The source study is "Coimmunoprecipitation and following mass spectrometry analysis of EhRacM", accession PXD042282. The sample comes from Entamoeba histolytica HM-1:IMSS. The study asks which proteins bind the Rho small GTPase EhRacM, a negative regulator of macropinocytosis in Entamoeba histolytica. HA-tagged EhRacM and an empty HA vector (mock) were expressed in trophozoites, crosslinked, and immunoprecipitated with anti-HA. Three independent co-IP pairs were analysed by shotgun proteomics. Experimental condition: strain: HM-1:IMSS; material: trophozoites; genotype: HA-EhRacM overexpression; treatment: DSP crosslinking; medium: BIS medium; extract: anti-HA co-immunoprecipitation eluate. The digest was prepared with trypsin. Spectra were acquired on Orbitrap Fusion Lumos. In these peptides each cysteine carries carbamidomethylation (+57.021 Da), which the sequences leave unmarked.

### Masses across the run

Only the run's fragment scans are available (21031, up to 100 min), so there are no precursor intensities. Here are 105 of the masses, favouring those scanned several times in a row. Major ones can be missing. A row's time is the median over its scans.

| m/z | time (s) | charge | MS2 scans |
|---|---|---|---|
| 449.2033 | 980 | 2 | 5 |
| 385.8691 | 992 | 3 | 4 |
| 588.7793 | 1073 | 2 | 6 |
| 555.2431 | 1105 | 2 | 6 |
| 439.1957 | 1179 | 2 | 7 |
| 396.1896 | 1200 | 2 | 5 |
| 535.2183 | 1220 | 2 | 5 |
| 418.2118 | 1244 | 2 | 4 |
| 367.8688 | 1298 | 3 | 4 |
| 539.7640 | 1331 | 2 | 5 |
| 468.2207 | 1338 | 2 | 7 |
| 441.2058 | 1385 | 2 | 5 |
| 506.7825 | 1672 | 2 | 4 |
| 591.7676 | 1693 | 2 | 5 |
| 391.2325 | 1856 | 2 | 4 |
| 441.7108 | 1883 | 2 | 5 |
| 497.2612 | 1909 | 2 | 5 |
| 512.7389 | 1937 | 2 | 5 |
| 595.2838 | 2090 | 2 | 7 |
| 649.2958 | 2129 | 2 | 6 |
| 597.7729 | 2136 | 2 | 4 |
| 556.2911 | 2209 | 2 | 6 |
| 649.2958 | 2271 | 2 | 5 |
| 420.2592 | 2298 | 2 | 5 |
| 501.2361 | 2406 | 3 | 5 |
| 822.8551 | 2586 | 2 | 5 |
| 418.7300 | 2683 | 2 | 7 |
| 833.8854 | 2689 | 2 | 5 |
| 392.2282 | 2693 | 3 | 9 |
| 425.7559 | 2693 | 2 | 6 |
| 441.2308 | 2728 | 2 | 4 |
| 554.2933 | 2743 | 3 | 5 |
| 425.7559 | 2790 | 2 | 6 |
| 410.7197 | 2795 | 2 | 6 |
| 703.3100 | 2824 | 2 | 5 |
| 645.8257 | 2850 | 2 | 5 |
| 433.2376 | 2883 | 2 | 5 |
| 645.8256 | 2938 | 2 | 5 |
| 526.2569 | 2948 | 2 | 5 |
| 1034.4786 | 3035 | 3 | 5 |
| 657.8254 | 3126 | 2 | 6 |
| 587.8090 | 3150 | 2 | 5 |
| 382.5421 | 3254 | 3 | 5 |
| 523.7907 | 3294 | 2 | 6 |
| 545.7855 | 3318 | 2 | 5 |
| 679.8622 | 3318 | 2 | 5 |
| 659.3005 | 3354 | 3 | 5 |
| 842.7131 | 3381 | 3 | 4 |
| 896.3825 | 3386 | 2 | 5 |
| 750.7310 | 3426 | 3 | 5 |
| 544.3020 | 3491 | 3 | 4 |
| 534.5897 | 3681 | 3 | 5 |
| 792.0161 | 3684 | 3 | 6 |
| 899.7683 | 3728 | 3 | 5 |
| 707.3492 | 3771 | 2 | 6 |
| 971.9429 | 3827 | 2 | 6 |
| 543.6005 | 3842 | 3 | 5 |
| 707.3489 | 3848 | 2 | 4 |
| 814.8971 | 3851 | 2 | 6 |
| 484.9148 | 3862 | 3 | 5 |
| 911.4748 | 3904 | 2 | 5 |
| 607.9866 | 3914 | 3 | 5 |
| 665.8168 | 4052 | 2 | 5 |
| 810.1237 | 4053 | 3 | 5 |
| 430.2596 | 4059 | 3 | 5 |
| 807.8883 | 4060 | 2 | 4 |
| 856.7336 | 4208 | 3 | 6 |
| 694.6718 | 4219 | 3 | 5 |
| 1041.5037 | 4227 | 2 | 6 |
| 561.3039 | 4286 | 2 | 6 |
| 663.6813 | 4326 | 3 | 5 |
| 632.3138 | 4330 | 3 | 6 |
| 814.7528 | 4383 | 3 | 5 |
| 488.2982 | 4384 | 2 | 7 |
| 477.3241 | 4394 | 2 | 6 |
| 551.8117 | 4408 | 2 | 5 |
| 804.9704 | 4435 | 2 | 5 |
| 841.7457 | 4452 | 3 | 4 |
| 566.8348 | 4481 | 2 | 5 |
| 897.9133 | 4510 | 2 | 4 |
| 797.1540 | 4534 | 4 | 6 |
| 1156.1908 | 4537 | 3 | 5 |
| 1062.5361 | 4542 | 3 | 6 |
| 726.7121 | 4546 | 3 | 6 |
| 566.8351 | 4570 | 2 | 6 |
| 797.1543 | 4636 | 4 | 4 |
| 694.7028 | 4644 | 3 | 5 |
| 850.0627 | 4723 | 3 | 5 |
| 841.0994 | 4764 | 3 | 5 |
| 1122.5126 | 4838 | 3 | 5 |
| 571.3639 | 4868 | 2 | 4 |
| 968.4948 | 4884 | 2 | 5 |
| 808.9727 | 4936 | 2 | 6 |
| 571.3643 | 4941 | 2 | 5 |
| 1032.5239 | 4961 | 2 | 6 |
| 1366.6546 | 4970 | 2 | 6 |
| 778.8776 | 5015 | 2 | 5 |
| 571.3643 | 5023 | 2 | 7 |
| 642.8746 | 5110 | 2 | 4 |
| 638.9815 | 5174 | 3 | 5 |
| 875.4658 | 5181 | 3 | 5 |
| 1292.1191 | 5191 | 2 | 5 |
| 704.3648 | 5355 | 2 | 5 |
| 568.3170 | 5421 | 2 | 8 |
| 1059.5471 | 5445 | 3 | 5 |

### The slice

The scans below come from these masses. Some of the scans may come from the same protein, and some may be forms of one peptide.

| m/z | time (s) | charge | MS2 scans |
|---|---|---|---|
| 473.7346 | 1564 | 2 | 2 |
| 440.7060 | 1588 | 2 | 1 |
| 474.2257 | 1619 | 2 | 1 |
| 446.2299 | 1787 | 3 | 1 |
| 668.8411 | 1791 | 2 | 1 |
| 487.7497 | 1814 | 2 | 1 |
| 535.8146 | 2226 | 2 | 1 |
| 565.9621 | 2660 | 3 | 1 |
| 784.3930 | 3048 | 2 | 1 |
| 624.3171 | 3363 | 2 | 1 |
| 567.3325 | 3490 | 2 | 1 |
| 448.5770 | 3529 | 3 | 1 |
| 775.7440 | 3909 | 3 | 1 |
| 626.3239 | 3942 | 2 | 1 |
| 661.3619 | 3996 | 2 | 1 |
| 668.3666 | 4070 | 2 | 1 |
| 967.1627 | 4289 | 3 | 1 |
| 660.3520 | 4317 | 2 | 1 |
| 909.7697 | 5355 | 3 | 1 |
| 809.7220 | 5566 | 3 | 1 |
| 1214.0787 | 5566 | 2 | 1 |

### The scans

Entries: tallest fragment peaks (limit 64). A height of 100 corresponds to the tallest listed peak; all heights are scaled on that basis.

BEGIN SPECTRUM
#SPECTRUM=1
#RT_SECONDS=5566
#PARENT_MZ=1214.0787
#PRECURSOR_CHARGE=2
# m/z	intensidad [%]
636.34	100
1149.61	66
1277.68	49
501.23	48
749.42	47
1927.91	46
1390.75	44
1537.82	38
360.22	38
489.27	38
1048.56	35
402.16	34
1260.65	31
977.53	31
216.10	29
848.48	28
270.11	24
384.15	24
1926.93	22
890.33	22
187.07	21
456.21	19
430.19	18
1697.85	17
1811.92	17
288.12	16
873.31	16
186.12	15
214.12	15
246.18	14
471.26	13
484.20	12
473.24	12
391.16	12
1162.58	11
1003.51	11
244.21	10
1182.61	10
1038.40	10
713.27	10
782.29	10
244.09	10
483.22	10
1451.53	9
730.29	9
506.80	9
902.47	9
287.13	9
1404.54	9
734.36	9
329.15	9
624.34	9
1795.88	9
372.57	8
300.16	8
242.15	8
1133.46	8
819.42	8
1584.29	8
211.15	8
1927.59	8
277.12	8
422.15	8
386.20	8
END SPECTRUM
First choice: DATNVDNCFLQTAEVIFENVK
Reliability: very strong
Source protein: Rab family GTPase (EHI_067850, A0A8U0WPX5)
Peak labels:
  186.12 internal NV-CO
  187.07 b(2)
  214.12 internal NV
  216.10 internal TN
  242.15 internal LQ
  244.09 internal EN
  246.18 y(2)
  270.11 b(3)-H2O
  277.12 internal FE
  287.13 internal ATN
  288.12 b(3)
  300.16 internal AEV
  329.15 internal NVD
  360.22 y(3)
  384.15 b(4)-H2O
  386.20 internal ATNV
  391.16 internal FEN
  402.16 b(4)
  422.15 internal NCF
  430.19 internal TNVD
  471.26 y(4)-H2O
  473.24 a(5)
  483.22 b(5)-H2O
  484.20 b(5)-NH3
  489.27 y(4)
  501.23 b(5)
  636.34 y(5)
  713.27 b(7)-NH3
  730.29 b(7)
  749.42 y(6)
  848.48 y(7)
  873.31 b(8)-NH3
  890.33 b(8)
  977.53 y(8)
  1048.56 y(9)
  1133.46 b(10)-NH3
  1149.61 y(10)
  1260.65 y(11)-NH3
  1277.68 y(11)
  1390.75 y(12)
  1537.82 y(13)
  1697.85 y(14)
  1926.93 y(16)

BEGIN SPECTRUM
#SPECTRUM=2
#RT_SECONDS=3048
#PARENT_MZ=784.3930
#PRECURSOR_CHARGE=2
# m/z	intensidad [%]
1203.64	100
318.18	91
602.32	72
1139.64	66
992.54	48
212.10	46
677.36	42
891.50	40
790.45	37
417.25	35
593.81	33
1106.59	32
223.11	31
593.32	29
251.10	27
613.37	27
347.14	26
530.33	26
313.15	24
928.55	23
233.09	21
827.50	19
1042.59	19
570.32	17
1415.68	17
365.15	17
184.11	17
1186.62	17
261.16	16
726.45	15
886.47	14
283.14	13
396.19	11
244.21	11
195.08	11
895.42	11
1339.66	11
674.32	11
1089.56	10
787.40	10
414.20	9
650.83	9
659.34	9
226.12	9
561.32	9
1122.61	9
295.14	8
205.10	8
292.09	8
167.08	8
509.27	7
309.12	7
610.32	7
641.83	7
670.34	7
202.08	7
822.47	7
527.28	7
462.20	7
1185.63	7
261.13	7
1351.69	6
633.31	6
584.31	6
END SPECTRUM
First choice: YSNPNTTIM[+15.9949]LVGNK
Reliability: very strong
Source protein: Rab family GTPase (EHI_067850, A0A8U0WPX5)
Peak labels:
  184.11 internal NP-CO
  202.08 internal SN
  212.10 internal NP
  223.11 a(2)
  233.09 b(2)-H2O
  251.10 b(2)
  261.13 internal IM[+15.9949]
  261.16 y(2)
  295.14 internal PNT-H2O
  313.15 internal PNT
  318.18 y(3)
  347.14 b(3)-H2O
  365.15 b(3)
  414.20 internal PNTT
  417.25 y(4)
  462.20 b(4)
  527.28 internal PNTTI
  530.33 y(5)
  570.32 y(11)-CH4SO 2+
  593.32 y(11)-H2O 2+
  593.81 y(11)-NH3 2+
  602.32 y(11) 2+
  613.37 y(6)-CH4SO
  650.83 y(12)-NH3 2+
  659.34 y(12) 2+
  674.32 internal PNTTIM[+15.9949]
  677.36 y(6)
  726.45 y(7)-CH4SO
  790.45 y(7)
  827.50 y(8)-CH4SO
  891.50 y(8)
  928.55 y(9)-CH4SO
  992.54 y(9)
  1042.59 y(10)-CH4SO
  1089.56 y(10)-NH3
  1106.59 y(10)
  1139.64 y(11)-CH4SO
  1185.63 y(11)-H2O
  1186.62 y(11)-NH3
  1203.64 y(11)

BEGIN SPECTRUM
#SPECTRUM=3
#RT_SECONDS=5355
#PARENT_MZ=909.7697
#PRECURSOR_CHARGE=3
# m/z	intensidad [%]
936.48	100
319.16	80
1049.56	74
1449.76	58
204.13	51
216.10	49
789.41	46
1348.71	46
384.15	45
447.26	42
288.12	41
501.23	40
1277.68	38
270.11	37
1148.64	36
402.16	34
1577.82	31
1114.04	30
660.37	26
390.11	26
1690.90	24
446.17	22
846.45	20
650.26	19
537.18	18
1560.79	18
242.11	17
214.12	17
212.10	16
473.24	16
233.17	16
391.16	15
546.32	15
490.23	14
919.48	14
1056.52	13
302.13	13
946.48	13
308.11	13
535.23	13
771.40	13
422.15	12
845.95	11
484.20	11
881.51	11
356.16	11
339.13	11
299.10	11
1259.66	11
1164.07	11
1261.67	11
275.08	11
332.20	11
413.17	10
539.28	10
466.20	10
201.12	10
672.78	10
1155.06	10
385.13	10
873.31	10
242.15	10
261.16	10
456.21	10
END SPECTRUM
Compared with scan 1, the neutral mass is about 300.14 Da heavier. The peaks in common include scan 1's b(3), b(4) and b(5). Moved by the same mass: that scan's y(2) to 546.32 (y(5) here), y(3) to 660.37 (y(6) here), y(4) to 789.41 (y(7) here), y(5) to 936.48 (y(8) here), y(6) to 1049.56 (y(9) here).
First choice: DATNVDNCFLQTAEVIFENVKN[+0.9840]GK
Reliability: very strong
Source protein: Rab family GTPase (EHI_067850, A0A8U0WPX5)
Peak labels:
  204.13 y(2)
  214.12 internal NV
  216.10 internal TN
  233.17 internal FL-CO
  242.15 internal LQ
  261.16 internal FL
  270.11 b(3)-H2O
  275.08 internal NC
  288.12 b(3)
  302.13 y(3)-NH3
  308.11 internal CF
  319.16 y(3)
  384.15 b(4)-H2O
  385.13 b(4)-NH3
  390.11 internal DNC
  391.16 internal FEN
  402.16 b(4)
  422.15 internal NCF
  447.26 y(4)
  473.24 a(5)
  484.20 b(5)-NH3
  490.23 internal FENV
  501.23 b(5)
  535.23 internal NCFL
  537.18 internal DNCF
  546.32 y(5)
  660.37 y(6)
  771.40 y(7)-H2O
  789.41 y(7)
  845.95 y(15) 2+
  846.45 y(15) 2+ iso1
  873.31 b(8)-NH3
  919.48 y(16) 2+
  936.48 y(8)
  1049.56 y(9)
  1056.52 y(18) 2+
  1114.04 y(19) 2+
  1148.64 y(10)
  1155.06 y(20)-NH3 2+
  1259.66 y(11)-H2O
  1277.68 y(11)
  1348.71 y(12)
  1449.76 y(13)
  1560.79 y(14)-NH3
  1577.82 y(14)
  1690.90 y(15)

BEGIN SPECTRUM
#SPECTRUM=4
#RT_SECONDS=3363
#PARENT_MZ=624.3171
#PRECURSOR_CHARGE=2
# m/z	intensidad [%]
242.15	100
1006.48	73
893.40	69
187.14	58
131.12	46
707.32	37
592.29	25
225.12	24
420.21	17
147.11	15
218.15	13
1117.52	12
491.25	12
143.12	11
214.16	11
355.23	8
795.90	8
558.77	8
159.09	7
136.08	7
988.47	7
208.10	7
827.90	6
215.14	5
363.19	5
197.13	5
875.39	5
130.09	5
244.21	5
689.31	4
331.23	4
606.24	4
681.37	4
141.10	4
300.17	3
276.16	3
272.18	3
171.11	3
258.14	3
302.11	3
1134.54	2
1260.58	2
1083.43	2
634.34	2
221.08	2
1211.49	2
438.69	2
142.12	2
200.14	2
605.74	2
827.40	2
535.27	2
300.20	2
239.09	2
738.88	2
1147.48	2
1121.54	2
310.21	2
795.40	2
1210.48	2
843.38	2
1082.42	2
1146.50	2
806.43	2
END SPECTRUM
First choice: LQIWDTAGSEK
Reliability: very strong
Source protein: Rab family GTPase (EHI_067850, A0A8U0WPX5)
Peak labels:
  130.09 y(1)-NH3
  147.11 y(1)
  159.09 W immonium
  214.16 a(2)
  225.12 b(2)-NH3
  242.15 b(2)
  258.14 y(2)-H2O
  272.18 internal IW-CO
  276.16 y(2)
  300.17 internal IW
  302.11 internal WD
  355.23 b(3)
  363.19 y(3)
  420.21 y(4)
  438.69 y(8)-NH3 2+
  491.25 y(5)
  558.77 y(10)-H2O 2+
  592.29 y(6)
  689.31 y(7)-H2O
  707.32 y(7)
  875.39 y(8)-H2O
  893.40 y(8)
  988.47 y(9)-H2O
  1006.48 y(9)
  1117.52 y(10)-NH3
  1134.54 y(10)

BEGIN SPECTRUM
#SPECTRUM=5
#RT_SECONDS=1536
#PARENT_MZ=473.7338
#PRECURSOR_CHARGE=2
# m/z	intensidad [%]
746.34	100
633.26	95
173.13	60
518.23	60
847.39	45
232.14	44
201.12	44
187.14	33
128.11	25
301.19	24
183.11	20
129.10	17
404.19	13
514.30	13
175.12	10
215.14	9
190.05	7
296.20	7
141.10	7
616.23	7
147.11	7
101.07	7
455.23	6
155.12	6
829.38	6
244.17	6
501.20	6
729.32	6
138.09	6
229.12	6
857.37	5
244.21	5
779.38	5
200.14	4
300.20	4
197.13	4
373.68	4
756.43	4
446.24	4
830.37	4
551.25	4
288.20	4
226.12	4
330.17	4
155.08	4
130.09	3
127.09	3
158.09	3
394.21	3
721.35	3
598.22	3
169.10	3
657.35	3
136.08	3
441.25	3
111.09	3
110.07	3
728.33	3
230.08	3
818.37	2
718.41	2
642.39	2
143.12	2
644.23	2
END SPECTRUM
First choice: VTLDNGDGR
Reliability: very strong
Source protein: Rab family GTPase (EHI_067850, A0A8U0WPX5)
Peak labels:
  158.09 y(1)-NH3
  173.13 a(2)
  175.12 y(1)
  183.11 b(2)-H2O
  187.14 internal TL-CO
  197.13 internal TL-H2O
  201.12 b(2)
  215.14 internal TL
  229.12 internal LD
  230.08 internal DN
  232.14 y(2)
  296.20 b(3)-H2O
  330.17 internal TLD
  373.68 y(7) 2+
  404.19 y(4)
  501.20 y(5)-NH3
  518.23 y(5)
  616.23 y(6)-NH3
  633.26 y(6)
  728.33 y(7)-H2O
  729.32 y(7)-NH3
  746.34 y(7)
  829.38 y(8)-H2O
  830.37 y(8)-NH3
  847.39 y(8)

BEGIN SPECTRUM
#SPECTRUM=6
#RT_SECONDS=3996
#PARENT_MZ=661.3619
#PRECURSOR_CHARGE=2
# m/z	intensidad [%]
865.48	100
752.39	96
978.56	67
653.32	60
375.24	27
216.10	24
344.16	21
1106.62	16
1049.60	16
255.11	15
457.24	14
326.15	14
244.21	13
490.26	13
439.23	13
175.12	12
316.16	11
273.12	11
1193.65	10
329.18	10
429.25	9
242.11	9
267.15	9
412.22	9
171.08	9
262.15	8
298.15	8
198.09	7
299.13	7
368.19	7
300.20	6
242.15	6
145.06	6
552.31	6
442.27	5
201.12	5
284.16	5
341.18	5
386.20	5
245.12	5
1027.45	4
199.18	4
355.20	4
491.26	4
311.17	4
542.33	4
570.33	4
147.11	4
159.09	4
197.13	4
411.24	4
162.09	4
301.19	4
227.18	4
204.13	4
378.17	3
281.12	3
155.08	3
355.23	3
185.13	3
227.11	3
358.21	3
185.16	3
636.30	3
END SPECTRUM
First choice: GASGALLVYDISR
Reliability: very strong
Source protein: Rab family GTPase (EHI_067850, A0A8U0WPX5)
Peak labels:
  145.06 internal SG
  175.12 y(1)
  185.13 internal AL
  198.09 b(3)-H2O
  199.18 internal LL-CO
  201.12 internal IS
  216.10 b(3)
  227.18 internal LL
  242.15 internal GAL
  245.12 y(2)-NH3
  255.11 b(4)-H2O
  262.15 y(2)
  273.12 b(4)
  316.16 a(5)
  326.15 b(5)-H2O
  329.18 internal SGAL
  344.16 b(5)
  355.23 internal GALL
  358.21 y(3)-NH3
  375.24 y(3)
  378.17 internal VYD
  429.25 a(6)
  439.23 b(6)-H2O
  457.24 b(6)
  490.26 y(4)
  542.33 a(7)
  552.31 b(7)-H2O
  570.33 b(7)
  636.30 y(5)-NH3
  653.32 y(5)
  752.39 y(6)
  865.48 y(7)
  978.56 y(8)
  1049.60 y(9)
  1106.62 y(10)
  1193.65 y(11)

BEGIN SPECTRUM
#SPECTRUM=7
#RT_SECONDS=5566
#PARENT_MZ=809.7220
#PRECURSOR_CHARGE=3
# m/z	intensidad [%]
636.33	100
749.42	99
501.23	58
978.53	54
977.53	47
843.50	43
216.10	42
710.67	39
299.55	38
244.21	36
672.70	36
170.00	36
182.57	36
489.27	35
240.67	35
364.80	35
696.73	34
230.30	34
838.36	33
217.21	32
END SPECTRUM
Same neutral mass as scan 1, at another charge and at about the same time. Shared peaks include that scan's b(5), y(4), y(5), y(6) and y(8).
First choice: DATNVDNCFLQTAEVIFENVK
Reliability: strong
Source protein: Rab family GTPase (EHI_067850, A0A8U0WPX5)
Peak labels:
  489.27 y(4)
  501.23 b(5)
  636.33 y(5)
  749.42 y(6)
  977.53 y(8)
  978.53 y(8) iso1

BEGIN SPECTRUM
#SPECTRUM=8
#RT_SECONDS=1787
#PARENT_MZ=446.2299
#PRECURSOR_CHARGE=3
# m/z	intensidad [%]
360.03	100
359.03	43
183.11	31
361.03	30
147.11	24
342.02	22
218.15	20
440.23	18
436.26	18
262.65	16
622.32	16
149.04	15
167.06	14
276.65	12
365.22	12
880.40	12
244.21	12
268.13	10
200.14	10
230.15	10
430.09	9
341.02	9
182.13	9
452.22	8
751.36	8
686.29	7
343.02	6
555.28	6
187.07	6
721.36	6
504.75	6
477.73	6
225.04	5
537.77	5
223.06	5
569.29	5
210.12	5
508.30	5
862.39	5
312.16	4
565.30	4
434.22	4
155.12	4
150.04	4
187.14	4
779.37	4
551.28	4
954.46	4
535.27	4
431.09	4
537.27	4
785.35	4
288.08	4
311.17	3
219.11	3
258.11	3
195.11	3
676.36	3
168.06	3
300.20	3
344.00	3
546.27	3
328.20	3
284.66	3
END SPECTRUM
First choice: QVTKEEGEAFAK
Reliability: very strong
Source protein: Rab family GTPase (EHI_067850, A0A8U0WPX5)
Peak labels:
  147.11 y(1)
  183.11 y(3) 2+
  200.14 a(2)
  210.12 b(2)-H2O
  218.15 y(2)
  258.11 internal GEA
  284.66 b(5)-H2O 2+
  311.17 b(3)-H2O
  312.16 b(3)-NH3
  365.22 y(3)
  436.26 y(4)
  440.23 precursor-H2O 3+
  477.73 b(9)-H2O 2+
  504.75 y(9) 2+
  546.27 y(10)-H2O 2+
  555.28 y(10) 2+
  565.30 y(5)
  569.29 b(5)-NH3
  622.32 y(6)
  751.36 y(7)
  862.39 y(8)-H2O
  880.40 y(8)
  954.46 b(9)-H2O

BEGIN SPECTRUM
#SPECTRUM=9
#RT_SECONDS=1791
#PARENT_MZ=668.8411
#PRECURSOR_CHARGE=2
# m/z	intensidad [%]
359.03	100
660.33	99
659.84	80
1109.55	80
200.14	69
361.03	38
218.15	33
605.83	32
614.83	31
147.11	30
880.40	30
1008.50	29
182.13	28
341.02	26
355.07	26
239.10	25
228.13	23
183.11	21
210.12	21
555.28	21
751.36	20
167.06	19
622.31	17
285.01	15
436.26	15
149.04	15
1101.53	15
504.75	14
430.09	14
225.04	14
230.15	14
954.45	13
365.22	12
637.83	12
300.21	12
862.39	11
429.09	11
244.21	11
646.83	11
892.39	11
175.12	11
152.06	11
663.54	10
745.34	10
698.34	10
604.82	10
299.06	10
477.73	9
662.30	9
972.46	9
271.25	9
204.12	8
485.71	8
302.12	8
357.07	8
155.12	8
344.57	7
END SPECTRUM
The same neutral mass as scan 8, at another charge and at about the same time. Shared peaks include scan 8's y(2), y(3), y(4), y(6), y(7), y(8), y(9) 2+ and y(10) 2+.
First choice: QVTKEEGEAFAK
Reliability: very strong
Source protein: Rab family GTPase (EHI_067850, A0A8U0WPX5)
Peak labels:
  147.11 y(1)
  200.14 a(2)
  210.12 b(2)-H2O
  218.15 y(2)
  228.13 b(2)
  230.15 internal TK
  365.22 y(3)
  436.26 y(4)
  477.73 b(9)-H2O 2+
  504.75 y(9) 2+
  555.28 y(10) 2+
  604.82 y(11) 2+
  622.31 y(6)
  659.84 precursor-H2O 2+
  660.33 precursor-NH3 2+
  698.34 b(6)-NH3
  751.36 y(7)
  862.39 y(8)-H2O
  880.40 y(8)
  954.45 b(9)-H2O
  972.46 b(9)
  1008.50 y(9)
  1101.53 b(10)-H2O
  1109.55 y(10)

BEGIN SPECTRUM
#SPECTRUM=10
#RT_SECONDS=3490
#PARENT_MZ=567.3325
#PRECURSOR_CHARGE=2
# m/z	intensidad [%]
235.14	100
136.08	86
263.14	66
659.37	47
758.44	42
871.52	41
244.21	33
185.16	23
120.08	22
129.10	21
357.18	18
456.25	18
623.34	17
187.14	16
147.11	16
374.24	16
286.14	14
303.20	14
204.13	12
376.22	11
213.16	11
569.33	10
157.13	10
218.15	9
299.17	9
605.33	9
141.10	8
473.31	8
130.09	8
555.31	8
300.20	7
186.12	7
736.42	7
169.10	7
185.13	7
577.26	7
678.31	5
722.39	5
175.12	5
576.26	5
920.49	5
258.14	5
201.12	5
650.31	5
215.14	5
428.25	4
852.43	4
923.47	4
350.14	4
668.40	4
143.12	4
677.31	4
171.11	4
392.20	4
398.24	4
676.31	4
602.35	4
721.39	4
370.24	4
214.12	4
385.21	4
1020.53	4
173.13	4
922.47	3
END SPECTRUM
First choice: YVIVGEVAVGK
Reliability: very strong
Source protein: Rab family GTPase (EHI_067850, A0A8U0WPX5)
Peak labels:
  129.10 y(1)-H2O
  130.09 y(1)-NH3
  136.08 Y immonium
  143.12 internal VA-CO
  147.11 y(1)
  171.11 internal VA
  185.16 internal VI-CO
  186.12 y(2)-H2O
  204.13 y(2)
  213.16 internal VI
  235.14 a(2)
  263.14 b(2)
  286.14 internal VGE
  303.20 y(3)
  357.18 internal GEVA
  374.24 y(4)
  376.22 b(3)
  385.21 internal VGEV
  473.31 y(5)
  602.35 y(6)
  659.37 y(7)
  758.44 y(8)
  871.52 y(9)

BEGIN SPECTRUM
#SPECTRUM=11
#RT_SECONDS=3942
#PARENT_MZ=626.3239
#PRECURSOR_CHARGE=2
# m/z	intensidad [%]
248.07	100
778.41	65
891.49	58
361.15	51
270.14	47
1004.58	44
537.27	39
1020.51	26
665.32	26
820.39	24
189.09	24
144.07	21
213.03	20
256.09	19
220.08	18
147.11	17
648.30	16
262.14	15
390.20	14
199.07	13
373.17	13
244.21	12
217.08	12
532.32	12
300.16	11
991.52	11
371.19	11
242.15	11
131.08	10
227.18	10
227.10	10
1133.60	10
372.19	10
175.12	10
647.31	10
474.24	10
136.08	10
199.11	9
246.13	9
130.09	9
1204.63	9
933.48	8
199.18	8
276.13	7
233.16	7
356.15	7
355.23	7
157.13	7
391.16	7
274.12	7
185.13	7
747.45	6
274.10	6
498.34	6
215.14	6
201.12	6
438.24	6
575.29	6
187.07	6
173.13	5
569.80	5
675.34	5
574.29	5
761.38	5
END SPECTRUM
First choice: SCLLLQFQDK
Reliability: very strong
Source protein: Rab family GTPase (EHI_067850, A0A8U0WPX5)
Peak labels:
  130.09 y(1)-NH3
  147.11 y(1)
  199.18 internal LL-CO
  220.08 a(2)
  227.18 internal LL
  242.15 internal LQ
  246.13 internal CL-CO
  248.07 b(2)
  262.14 y(2)
  274.12 internal CL
  276.13 internal QF
  355.23 internal LLQ
  361.15 b(3)
  372.19 y(3)-H2O
  373.17 y(3)-NH3
  390.20 y(3)
  391.16 internal FQD
  474.24 b(4)
  537.27 y(4)
  574.29 y(9)-NH3 2+
  647.31 y(5)-H2O
  648.30 y(5)-NH3
  665.32 y(5)
  761.38 y(6)-NH3
  778.41 y(6)
  891.49 y(7)
  1004.58 y(8)
Probably co-isolated: DTGVDALAISIGTSHGAYK [z=3] - b(2) 217.08, b(3) 274.10, y(4) 438.24, y(5) 575.29, y(8) 820.39, y(9) 933.48, y(10) 1020.51, y(11) 1133.60, y(12) 1204.63

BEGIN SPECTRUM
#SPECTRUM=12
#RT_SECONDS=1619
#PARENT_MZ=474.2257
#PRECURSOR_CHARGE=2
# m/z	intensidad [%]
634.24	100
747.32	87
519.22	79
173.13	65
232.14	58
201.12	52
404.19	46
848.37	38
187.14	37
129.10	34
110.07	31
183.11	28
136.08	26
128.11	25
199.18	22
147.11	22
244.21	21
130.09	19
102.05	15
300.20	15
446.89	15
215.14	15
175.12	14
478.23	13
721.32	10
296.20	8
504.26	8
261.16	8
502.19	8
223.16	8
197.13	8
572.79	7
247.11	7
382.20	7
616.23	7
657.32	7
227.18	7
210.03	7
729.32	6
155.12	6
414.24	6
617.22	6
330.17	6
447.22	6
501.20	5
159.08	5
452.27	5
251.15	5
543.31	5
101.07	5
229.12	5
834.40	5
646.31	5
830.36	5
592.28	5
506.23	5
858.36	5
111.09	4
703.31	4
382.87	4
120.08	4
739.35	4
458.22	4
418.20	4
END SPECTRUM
Against scan 5, this peptide measures about 0.98 Da heavier. Recurring here: scan 5's b(2), y(1), y(2) and y(4). Moved by the same mass: scan 5's y(5) to 519.22, y(6) to 634.24, y(7) to 747.32, y(8) to 848.37.
First choice: VTLDN[+0.9840]GDGR
Reliability: very strong
Source protein: Rab family GTPase (EHI_067850, A0A8U0WPX5)
Peak labels:
  173.13 a(2)
  175.12 y(1)
  183.11 b(2)-H2O
  187.14 internal TL-CO
  197.13 internal TL-H2O
  201.12 b(2)
  215.14 internal TL
  229.12 internal LD
  232.14 y(2)
  296.20 b(3)-H2O
  330.17 internal TLD
  404.19 y(4)
  501.20 y(5)-H2O
  502.19 y(5)-NH3
  519.22 y(5)
  616.23 y(6)-H2O
  617.22 y(6)-NH3
  634.24 y(6)
  729.32 y(7)-H2O
  747.32 y(7)
  830.36 y(8)-H2O
  848.37 y(8)

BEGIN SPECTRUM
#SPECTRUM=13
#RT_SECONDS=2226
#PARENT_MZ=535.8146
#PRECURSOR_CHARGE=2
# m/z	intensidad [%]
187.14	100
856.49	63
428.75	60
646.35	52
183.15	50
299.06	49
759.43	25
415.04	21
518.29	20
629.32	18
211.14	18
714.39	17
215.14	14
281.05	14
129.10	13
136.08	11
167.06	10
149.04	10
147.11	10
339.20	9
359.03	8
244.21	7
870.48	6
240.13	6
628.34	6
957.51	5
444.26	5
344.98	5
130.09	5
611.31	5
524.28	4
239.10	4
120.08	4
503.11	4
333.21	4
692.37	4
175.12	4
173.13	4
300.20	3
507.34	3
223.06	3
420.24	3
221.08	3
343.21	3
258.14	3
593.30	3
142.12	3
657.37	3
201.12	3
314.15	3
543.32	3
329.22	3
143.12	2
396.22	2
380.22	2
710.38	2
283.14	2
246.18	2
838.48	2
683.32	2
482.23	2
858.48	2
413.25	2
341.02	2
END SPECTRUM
First choice: TIPIQGQSVK
Reliability: very strong
Source protein: Rab family GTPase (EHI_067850, A0A8U0WPX5)
Peak labels:
  129.10 y(1)-H2O
  130.09 y(1)-NH3
  147.11 y(1)
  183.15 internal IP-CO
  187.14 a(2)
  211.14 internal IP
  215.14 b(2)
  246.18 y(2)
  314.15 internal QGQ
  333.21 y(3)
  339.20 internal PIQ
  380.22 y(7) 2+
  396.22 internal PIQG
  420.24 y(8)-NH3 2+
  428.75 y(8) 2+
  518.29 y(5)
  524.28 internal PIQGQ
  611.31 internal PIQGQS
  628.34 y(6)-H2O
  629.32 y(6)-NH3
  646.35 y(6)
  759.43 y(7)
  838.48 y(8)-H2O
  856.49 y(8)

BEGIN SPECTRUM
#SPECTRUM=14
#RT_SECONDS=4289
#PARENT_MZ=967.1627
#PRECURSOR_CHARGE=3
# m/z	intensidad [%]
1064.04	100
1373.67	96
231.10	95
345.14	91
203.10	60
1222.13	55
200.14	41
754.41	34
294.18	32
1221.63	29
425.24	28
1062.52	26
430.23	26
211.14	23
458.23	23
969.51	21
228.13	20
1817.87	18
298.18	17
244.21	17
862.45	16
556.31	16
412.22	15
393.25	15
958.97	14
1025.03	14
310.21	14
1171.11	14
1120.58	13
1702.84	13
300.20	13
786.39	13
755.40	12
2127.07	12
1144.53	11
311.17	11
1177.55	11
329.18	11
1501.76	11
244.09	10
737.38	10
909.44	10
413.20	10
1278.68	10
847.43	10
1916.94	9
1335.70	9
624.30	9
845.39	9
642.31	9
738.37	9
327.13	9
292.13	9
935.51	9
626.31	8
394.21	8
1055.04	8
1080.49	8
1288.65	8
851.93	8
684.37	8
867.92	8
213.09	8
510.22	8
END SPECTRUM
First choice: TENITTLPIVDSNKPVDSQYQYVFK
Reliability: very strong
Source protein: a variant or close relative of Rab family GTPase (EHI_067850, A0A8U0WPX5)
Peak labels:
  200.14 internal NI-CO
  203.10 a(2)
  211.14 internal LP
  213.09 b(2)-H2O
  228.13 internal NI
  231.10 b(2)
  244.09 internal EN
  292.13 internal QY
  294.18 y(2)
  310.21 internal PIV
  311.17 internal NIT-H2O
  327.13 b(3)-H2O
  329.18 internal NIT
  345.14 b(3)
  393.25 y(3)
  425.24 internal PIVD
  430.23 a(4)
  458.23 b(4)
  556.31 y(4)
  626.31 internal PIVDSN
  642.31 b(6)-H2O
  684.37 y(5)
  847.43 y(6)
  851.93 y(14) 2+
  909.44 y(15) 2+
  958.97 y(16) 2+
  1055.04 y(18)-H2O 2+
  1062.52 y(8)
  1064.04 y(18) 2+
  1120.58 y(19) 2+
  1171.11 y(20) 2+
  1177.55 y(9)
  1221.63 y(21) 2+
  1222.13 y(21) 2+ iso1
  1373.67 y(11)
  1501.76 y(12)
  1702.84 y(14)
  1817.87 y(15)
  1916.94 y(16)
  2127.07 y(18)

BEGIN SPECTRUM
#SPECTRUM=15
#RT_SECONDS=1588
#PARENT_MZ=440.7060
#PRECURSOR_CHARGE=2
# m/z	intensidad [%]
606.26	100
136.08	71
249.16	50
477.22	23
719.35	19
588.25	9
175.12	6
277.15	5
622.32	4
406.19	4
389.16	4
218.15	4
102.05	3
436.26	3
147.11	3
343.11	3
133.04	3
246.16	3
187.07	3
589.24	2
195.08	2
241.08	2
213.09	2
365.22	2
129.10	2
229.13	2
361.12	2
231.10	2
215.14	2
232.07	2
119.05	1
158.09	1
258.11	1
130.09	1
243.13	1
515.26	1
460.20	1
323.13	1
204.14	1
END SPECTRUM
Against scan 9, the neutral mass is about 456.27 Da lighter. The peaks in common include scan 9's y(1), y(2), y(3), y(4) and y(6).
First choice: EEGEAFAK
Reliability: strong
Source protein: Rab family GTPase (EHI_067850, A0A8U0WPX5)
Peak labels:
  102.05 a(1)
  129.10 y(1)-H2O
  130.09 y(1)-NH3
  147.11 y(1)
  218.15 y(2)
  231.10 a(2)
  241.08 b(2)-H2O
  365.22 y(3)
  436.26 y(4)
  622.32 y(6)

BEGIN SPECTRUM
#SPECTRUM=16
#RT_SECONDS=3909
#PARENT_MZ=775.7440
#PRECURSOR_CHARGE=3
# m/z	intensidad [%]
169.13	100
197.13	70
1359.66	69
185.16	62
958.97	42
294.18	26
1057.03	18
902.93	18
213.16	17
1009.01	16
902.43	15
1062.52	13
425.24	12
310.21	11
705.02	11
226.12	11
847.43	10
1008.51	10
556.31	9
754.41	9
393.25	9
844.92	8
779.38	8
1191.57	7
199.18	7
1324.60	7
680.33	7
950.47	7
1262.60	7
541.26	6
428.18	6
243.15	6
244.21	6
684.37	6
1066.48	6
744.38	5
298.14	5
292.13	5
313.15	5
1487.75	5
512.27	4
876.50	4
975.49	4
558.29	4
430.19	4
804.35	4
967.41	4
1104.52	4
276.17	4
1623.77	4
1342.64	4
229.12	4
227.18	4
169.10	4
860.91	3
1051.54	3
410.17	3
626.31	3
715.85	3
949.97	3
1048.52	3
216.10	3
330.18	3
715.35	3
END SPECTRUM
First choice: VIPVIDSNKPAESQYQYVFK
Reliability: very strong
Source protein: Rab family GTPase (EHI_067850, A0A8U0WPX5)
Peak labels:
  169.10 internal PA
  185.16 a(2)
  197.13 y(3) 2+
  213.16 b(2)
  216.10 internal SQ
  229.12 internal ID
  243.15 internal NK
  276.17 y(2)-H2O
  292.13 internal QY
  294.18 y(2)
  298.14 internal PAE
  310.21 b(3)
  330.18 internal SNK
  393.25 y(3)
  425.24 internal PVID
  430.19 internal IDSN
  512.27 internal PVIDS
  556.31 y(4)
  626.31 internal PVIDSN
  680.33 y(11) 2+
  684.37 y(5)
  705.02 y(18) 3+
  744.38 y(12) 2+
  844.92 y(14) 2+
  847.43 y(6)
  902.43 y(15) 2+
  902.93 y(15) 2+ iso1
  949.97 y(16)-H2O 2+
  950.47 y(16)-NH3 2+
  958.97 y(16) 2+
  975.49 y(7)
  1008.51 y(17) 2+
  1009.01 y(17) 2+ iso1
  1048.52 y(18)-NH3 2+
  1057.03 y(18) 2+
  1062.52 y(8)
  1191.57 y(9)
  1262.60 y(10)
  1342.64 y(11)-NH3
  1359.66 y(11)
  1487.75 y(12)

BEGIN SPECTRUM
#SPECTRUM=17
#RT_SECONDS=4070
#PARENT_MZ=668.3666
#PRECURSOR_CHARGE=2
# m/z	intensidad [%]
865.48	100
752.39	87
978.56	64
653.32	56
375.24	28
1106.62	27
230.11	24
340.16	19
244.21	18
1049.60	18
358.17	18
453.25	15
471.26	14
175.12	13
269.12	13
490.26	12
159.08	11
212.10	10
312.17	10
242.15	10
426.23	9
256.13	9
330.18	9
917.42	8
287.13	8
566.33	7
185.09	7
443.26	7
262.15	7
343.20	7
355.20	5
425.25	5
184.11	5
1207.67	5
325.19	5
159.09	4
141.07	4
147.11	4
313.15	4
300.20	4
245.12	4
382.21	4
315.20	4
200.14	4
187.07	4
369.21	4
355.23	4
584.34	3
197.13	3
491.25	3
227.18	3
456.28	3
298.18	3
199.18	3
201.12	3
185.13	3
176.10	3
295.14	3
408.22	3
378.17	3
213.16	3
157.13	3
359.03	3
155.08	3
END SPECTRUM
First choice: GATGALLVYDISR
Reliability: very strong
Source protein: a variant or close relative of Rab family GTPase (EHI_067850, A0A8U0WPX5)
Peak labels:
  141.07 internal TG-H2O
  157.13 internal AL-CO
  159.08 internal TG
  175.12 y(1)
  185.13 internal AL
  199.18 internal LL-CO
  201.12 internal IS
  212.10 b(3)-H2O
  213.16 internal LV
  227.18 internal LL
  230.11 b(3)
  242.15 internal GAL
  245.12 y(2)-NH3
  262.15 y(2)
  269.12 b(4)-H2O
  287.13 b(4)
  330.18 a(5)
  340.16 b(5)-H2O
  343.20 internal TGAL
  355.23 internal GALL
  358.17 b(5)
  375.24 y(3)
  378.17 internal VYD
  443.26 a(6)
  453.25 b(6)-H2O
  471.26 b(6)
  490.26 y(4)
  491.25 internal LVYD
  566.33 b(7)-H2O
  584.34 b(7)
  653.32 y(5)
  752.39 y(6)
  865.48 y(7)
  978.56 y(8)
  1049.60 y(9)
  1106.62 y(10)
  1207.67 y(11)

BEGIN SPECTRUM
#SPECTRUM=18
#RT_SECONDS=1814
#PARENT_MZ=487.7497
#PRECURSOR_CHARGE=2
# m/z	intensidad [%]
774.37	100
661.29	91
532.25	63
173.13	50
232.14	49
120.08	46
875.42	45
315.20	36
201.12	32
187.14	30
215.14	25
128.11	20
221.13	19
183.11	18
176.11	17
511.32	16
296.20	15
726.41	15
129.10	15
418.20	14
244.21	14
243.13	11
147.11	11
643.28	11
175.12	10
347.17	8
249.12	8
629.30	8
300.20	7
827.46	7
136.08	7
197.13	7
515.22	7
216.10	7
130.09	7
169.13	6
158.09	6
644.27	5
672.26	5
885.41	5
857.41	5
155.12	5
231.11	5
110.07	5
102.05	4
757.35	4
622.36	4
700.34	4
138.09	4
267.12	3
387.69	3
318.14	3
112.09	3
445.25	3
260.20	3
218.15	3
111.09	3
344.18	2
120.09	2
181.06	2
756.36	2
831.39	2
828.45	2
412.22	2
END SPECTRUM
First choice: VTLENADGR
Reliability: very strong
Source protein: a variant or close relative of Rab family GTPase (EHI_067850, A0A8U0WPX5)
Peak labels:
  102.05 E immonium
  112.09 R-NH3 immonium
  158.09 y(1)-NH3
  173.13 a(2)
  175.12 y(1)
  183.11 b(2)-H2O
  187.14 internal TL-CO
  197.13 internal TL-H2O
  201.12 b(2)
  215.14 internal TL
  232.14 y(2)
  243.13 internal LE
  296.20 b(3)-H2O
  344.18 internal TLE
  347.17 y(3)
  387.69 y(7) 2+
  418.20 y(4)
  515.22 y(5)-NH3
  532.25 y(5)
  643.28 y(6)-H2O
  661.29 y(6)
  756.36 y(7)-H2O
  757.35 y(7)-NH3
  774.37 y(7)
  857.41 y(8)-H2O
  875.42 y(8)
Probably co-isolated: FTSQPVPAK [z=2] - y(1) 147.11, y(2) 218.15, b(2) 249.12, y(3) 315.20, y(5) 511.32, y(7) 726.41, y(8) 827.46

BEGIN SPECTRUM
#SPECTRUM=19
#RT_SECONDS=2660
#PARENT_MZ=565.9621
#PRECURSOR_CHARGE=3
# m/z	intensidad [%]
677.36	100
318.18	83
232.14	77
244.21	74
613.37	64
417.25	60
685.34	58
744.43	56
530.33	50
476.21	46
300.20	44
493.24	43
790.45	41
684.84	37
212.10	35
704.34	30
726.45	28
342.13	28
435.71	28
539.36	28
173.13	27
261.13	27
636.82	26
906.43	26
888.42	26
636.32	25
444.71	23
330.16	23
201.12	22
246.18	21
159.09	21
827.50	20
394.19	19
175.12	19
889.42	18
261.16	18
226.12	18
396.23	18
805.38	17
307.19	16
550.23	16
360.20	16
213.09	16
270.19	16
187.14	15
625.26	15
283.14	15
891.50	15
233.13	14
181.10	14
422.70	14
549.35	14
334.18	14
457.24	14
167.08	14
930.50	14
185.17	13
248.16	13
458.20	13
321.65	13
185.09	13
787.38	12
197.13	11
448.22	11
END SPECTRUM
Compared with scan 2, this peptide measures about 128.09 Da heavier. Recurring here: that scan's y(2), y(3), y(4), y(5), y(6), y(7) and y(8). Shifted by that mass: that scan's b(3) to 493.24 (b(4) here).
First choice: KYSNPNTTIM[+15.9949]LVGNK
Reliability: very strong
Source protein: Rab family GTPase (EHI_067850, A0A8U0WPX5)
Peak labels:
  181.10 b(3)-H2O 2+
  261.16 y(2)
  318.18 y(3)
  360.20 internal M[+15.9949]LV
  394.19 b(7)-H2O 2+
  417.25 y(4)
  444.71 b(8)-H2O 2+
  476.21 b(4)-NH3
  493.24 b(4)
  530.33 y(5)
  613.37 y(6)-CH4SO
  677.36 y(6)
  704.34 b(6)
  726.45 y(7)-CH4SO
  787.38 b(7)-H2O
  790.45 y(7)
  805.38 b(7)
  827.50 y(8)-CH4SO
  888.42 b(8)-H2O
  891.50 y(8)
  906.43 b(8)

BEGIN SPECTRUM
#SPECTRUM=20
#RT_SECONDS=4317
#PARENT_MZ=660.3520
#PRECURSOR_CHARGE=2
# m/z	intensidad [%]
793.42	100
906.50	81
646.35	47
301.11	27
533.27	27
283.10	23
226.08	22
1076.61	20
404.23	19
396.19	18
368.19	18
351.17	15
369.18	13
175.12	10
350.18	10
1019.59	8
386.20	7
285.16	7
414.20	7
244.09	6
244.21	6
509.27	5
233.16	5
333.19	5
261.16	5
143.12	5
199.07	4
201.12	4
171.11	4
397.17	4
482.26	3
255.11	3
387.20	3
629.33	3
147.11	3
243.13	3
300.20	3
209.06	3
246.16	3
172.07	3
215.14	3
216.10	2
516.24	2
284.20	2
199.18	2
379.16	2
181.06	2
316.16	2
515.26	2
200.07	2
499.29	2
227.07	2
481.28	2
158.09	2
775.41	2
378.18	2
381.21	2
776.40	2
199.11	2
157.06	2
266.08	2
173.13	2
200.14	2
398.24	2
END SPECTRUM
First choice: ENGLLFLEASAR
Reliability: very strong
Source protein: Rab family GTPase (EHI_067850, A0A8U0WPX5)
Peak labels:
  143.12 internal GL-CO
  158.09 y(1)-NH3
  171.11 internal GL
  172.07 internal NG
  175.12 y(1)
  215.14 internal LE-CO
  216.10 a(2)
  226.08 b(2)-H2O
  227.07 b(2)-NH3
  233.16 internal LF-CO
  243.13 internal LE
  244.09 b(2)
  246.16 y(2)
  261.16 internal LF
  283.10 b(3)-H2O
  284.20 internal GLL
  285.16 internal NGL
  301.11 b(3)
  316.16 y(3)-NH3
  333.19 y(3)
  386.20 a(4)
  387.20 y(4)-NH3
  396.19 b(4)-H2O
  398.24 internal NGLL
  404.23 y(4)
  414.20 b(4)
  509.27 b(5)-H2O
  515.26 y(5)-H2O
  516.24 y(5)-NH3
  533.27 y(5)
  629.33 y(6)-NH3
  646.35 y(6)
  775.41 y(7)-H2O
  776.40 y(7)-NH3
  793.42 y(7)
  906.50 y(8)
  1019.59 y(9)
  1076.61 y(10)

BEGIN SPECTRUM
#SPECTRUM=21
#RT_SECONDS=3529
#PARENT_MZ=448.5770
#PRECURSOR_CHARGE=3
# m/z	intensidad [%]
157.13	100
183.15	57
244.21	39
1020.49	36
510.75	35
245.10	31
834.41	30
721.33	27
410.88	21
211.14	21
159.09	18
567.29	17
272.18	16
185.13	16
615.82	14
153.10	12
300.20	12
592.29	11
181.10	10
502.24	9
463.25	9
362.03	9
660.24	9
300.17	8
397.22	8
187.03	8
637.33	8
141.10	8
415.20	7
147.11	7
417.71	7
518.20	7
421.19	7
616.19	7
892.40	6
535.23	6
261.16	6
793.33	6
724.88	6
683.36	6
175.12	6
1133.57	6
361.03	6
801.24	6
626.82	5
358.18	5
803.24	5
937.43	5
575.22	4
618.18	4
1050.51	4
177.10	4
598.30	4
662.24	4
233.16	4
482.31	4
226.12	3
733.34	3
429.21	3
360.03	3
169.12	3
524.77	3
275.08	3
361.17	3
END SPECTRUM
First choice: IPIWLEECRK
Reliability: very strong
Source protein: Rab family GTPase (EHI_067850, A0A8U0WPX5)
Peak labels:
  147.11 y(1)
  159.09 W immonium
  183.15 a(2)
  211.14 b(2)
  361.17 y(5) 2+
  397.22 internal PIW
  410.88 y(9) 3+
  417.71 y(6) 2+
  429.21 internal WLE
  463.25 y(3)
  502.24 y(7)-NH3 2+
  510.75 y(7) 2+
  567.29 y(8) 2+
  575.22 internal EECR
  592.29 y(4)
  615.82 y(9) 2+
  721.33 y(5)
  834.41 y(6)
  1020.49 y(7)
  1133.57 y(8)

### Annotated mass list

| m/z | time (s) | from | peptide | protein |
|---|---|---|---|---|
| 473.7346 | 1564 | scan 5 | VTLDNGDGR | Rab family GTPase (A0A8U0WPX5) |
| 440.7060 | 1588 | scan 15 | EEGEAFAK | Rab family GTPase (A0A8U0WPX5) |
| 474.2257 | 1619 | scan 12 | VTLDN[+0.9840]GDGR | Rab family GTPase (A0A8U0WPX5) |
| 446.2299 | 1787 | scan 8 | QVTKEEGEAFAK | Rab family GTPase (A0A8U0WPX5) |
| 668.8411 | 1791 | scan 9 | QVTKEEGEAFAK | Rab family GTPase (A0A8U0WPX5) |
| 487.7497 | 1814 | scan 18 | VTLENADGR | a variant or close relative of Rab family GTPase (A0A8U0WPX5) |
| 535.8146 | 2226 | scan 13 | TIPIQGQSVK | Rab family GTPase (A0A8U0WPX5) |
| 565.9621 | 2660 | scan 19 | KYSNPNTTIM[+15.9949]LVGNK | Rab family GTPase (A0A8U0WPX5) |
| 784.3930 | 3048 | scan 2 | YSNPNTTIM[+15.9949]LVGNK | Rab family GTPase (A0A8U0WPX5) |
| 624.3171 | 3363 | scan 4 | LQIWDTAGSEK | Rab family GTPase (A0A8U0WPX5) |
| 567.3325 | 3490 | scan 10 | YVIVGEVAVGK | Rab family GTPase (A0A8U0WPX5) |
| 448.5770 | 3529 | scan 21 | IPIWLEECRK | Rab family GTPase (A0A8U0WPX5) |
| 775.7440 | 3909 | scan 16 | VIPVIDSNKPAESQYQYVFK | Rab family GTPase (A0A8U0WPX5) |
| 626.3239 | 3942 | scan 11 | SCLLLQFQDK | Rab family GTPase (A0A8U0WPX5) |
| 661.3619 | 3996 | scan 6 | GASGALLVYDISR | Rab family GTPase (A0A8U0WPX5) |
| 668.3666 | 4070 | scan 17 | GATGALLVYDISR | a variant or close relative of Rab family GTPase (A0A8U0WPX5) |
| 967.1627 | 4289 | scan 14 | TENITTLPIVDSNKPVDSQYQYVFK | a variant or close relative of Rab family GTPase (A0A8U0WPX5) |
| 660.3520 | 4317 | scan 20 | ENGLLFLEASAR | Rab family GTPase (A0A8U0WPX5) |
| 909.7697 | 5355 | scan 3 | DATNVDNCFLQTAEVIFENVKN[+0.9840]GK | Rab family GTPase (A0A8U0WPX5) |
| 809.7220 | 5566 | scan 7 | DATNVDNCFLQTAEVIFENVK | Rab family GTPase (A0A8U0WPX5) |
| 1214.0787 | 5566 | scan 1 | DATNVDNCFLQTAEVIFENVK | Rab family GTPase (A0A8U0WPX5) |

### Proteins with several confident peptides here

- Scans 1, 2, 3, 4, 5, 6, 7, 8, 9, 10, 11, 12, 13, 14, 15, 16, 17, 18, 19, 20 and 21: 18 peptides of Rab family GTPase (EHI_067850, A0A8U0WPX5) or of its close relatives.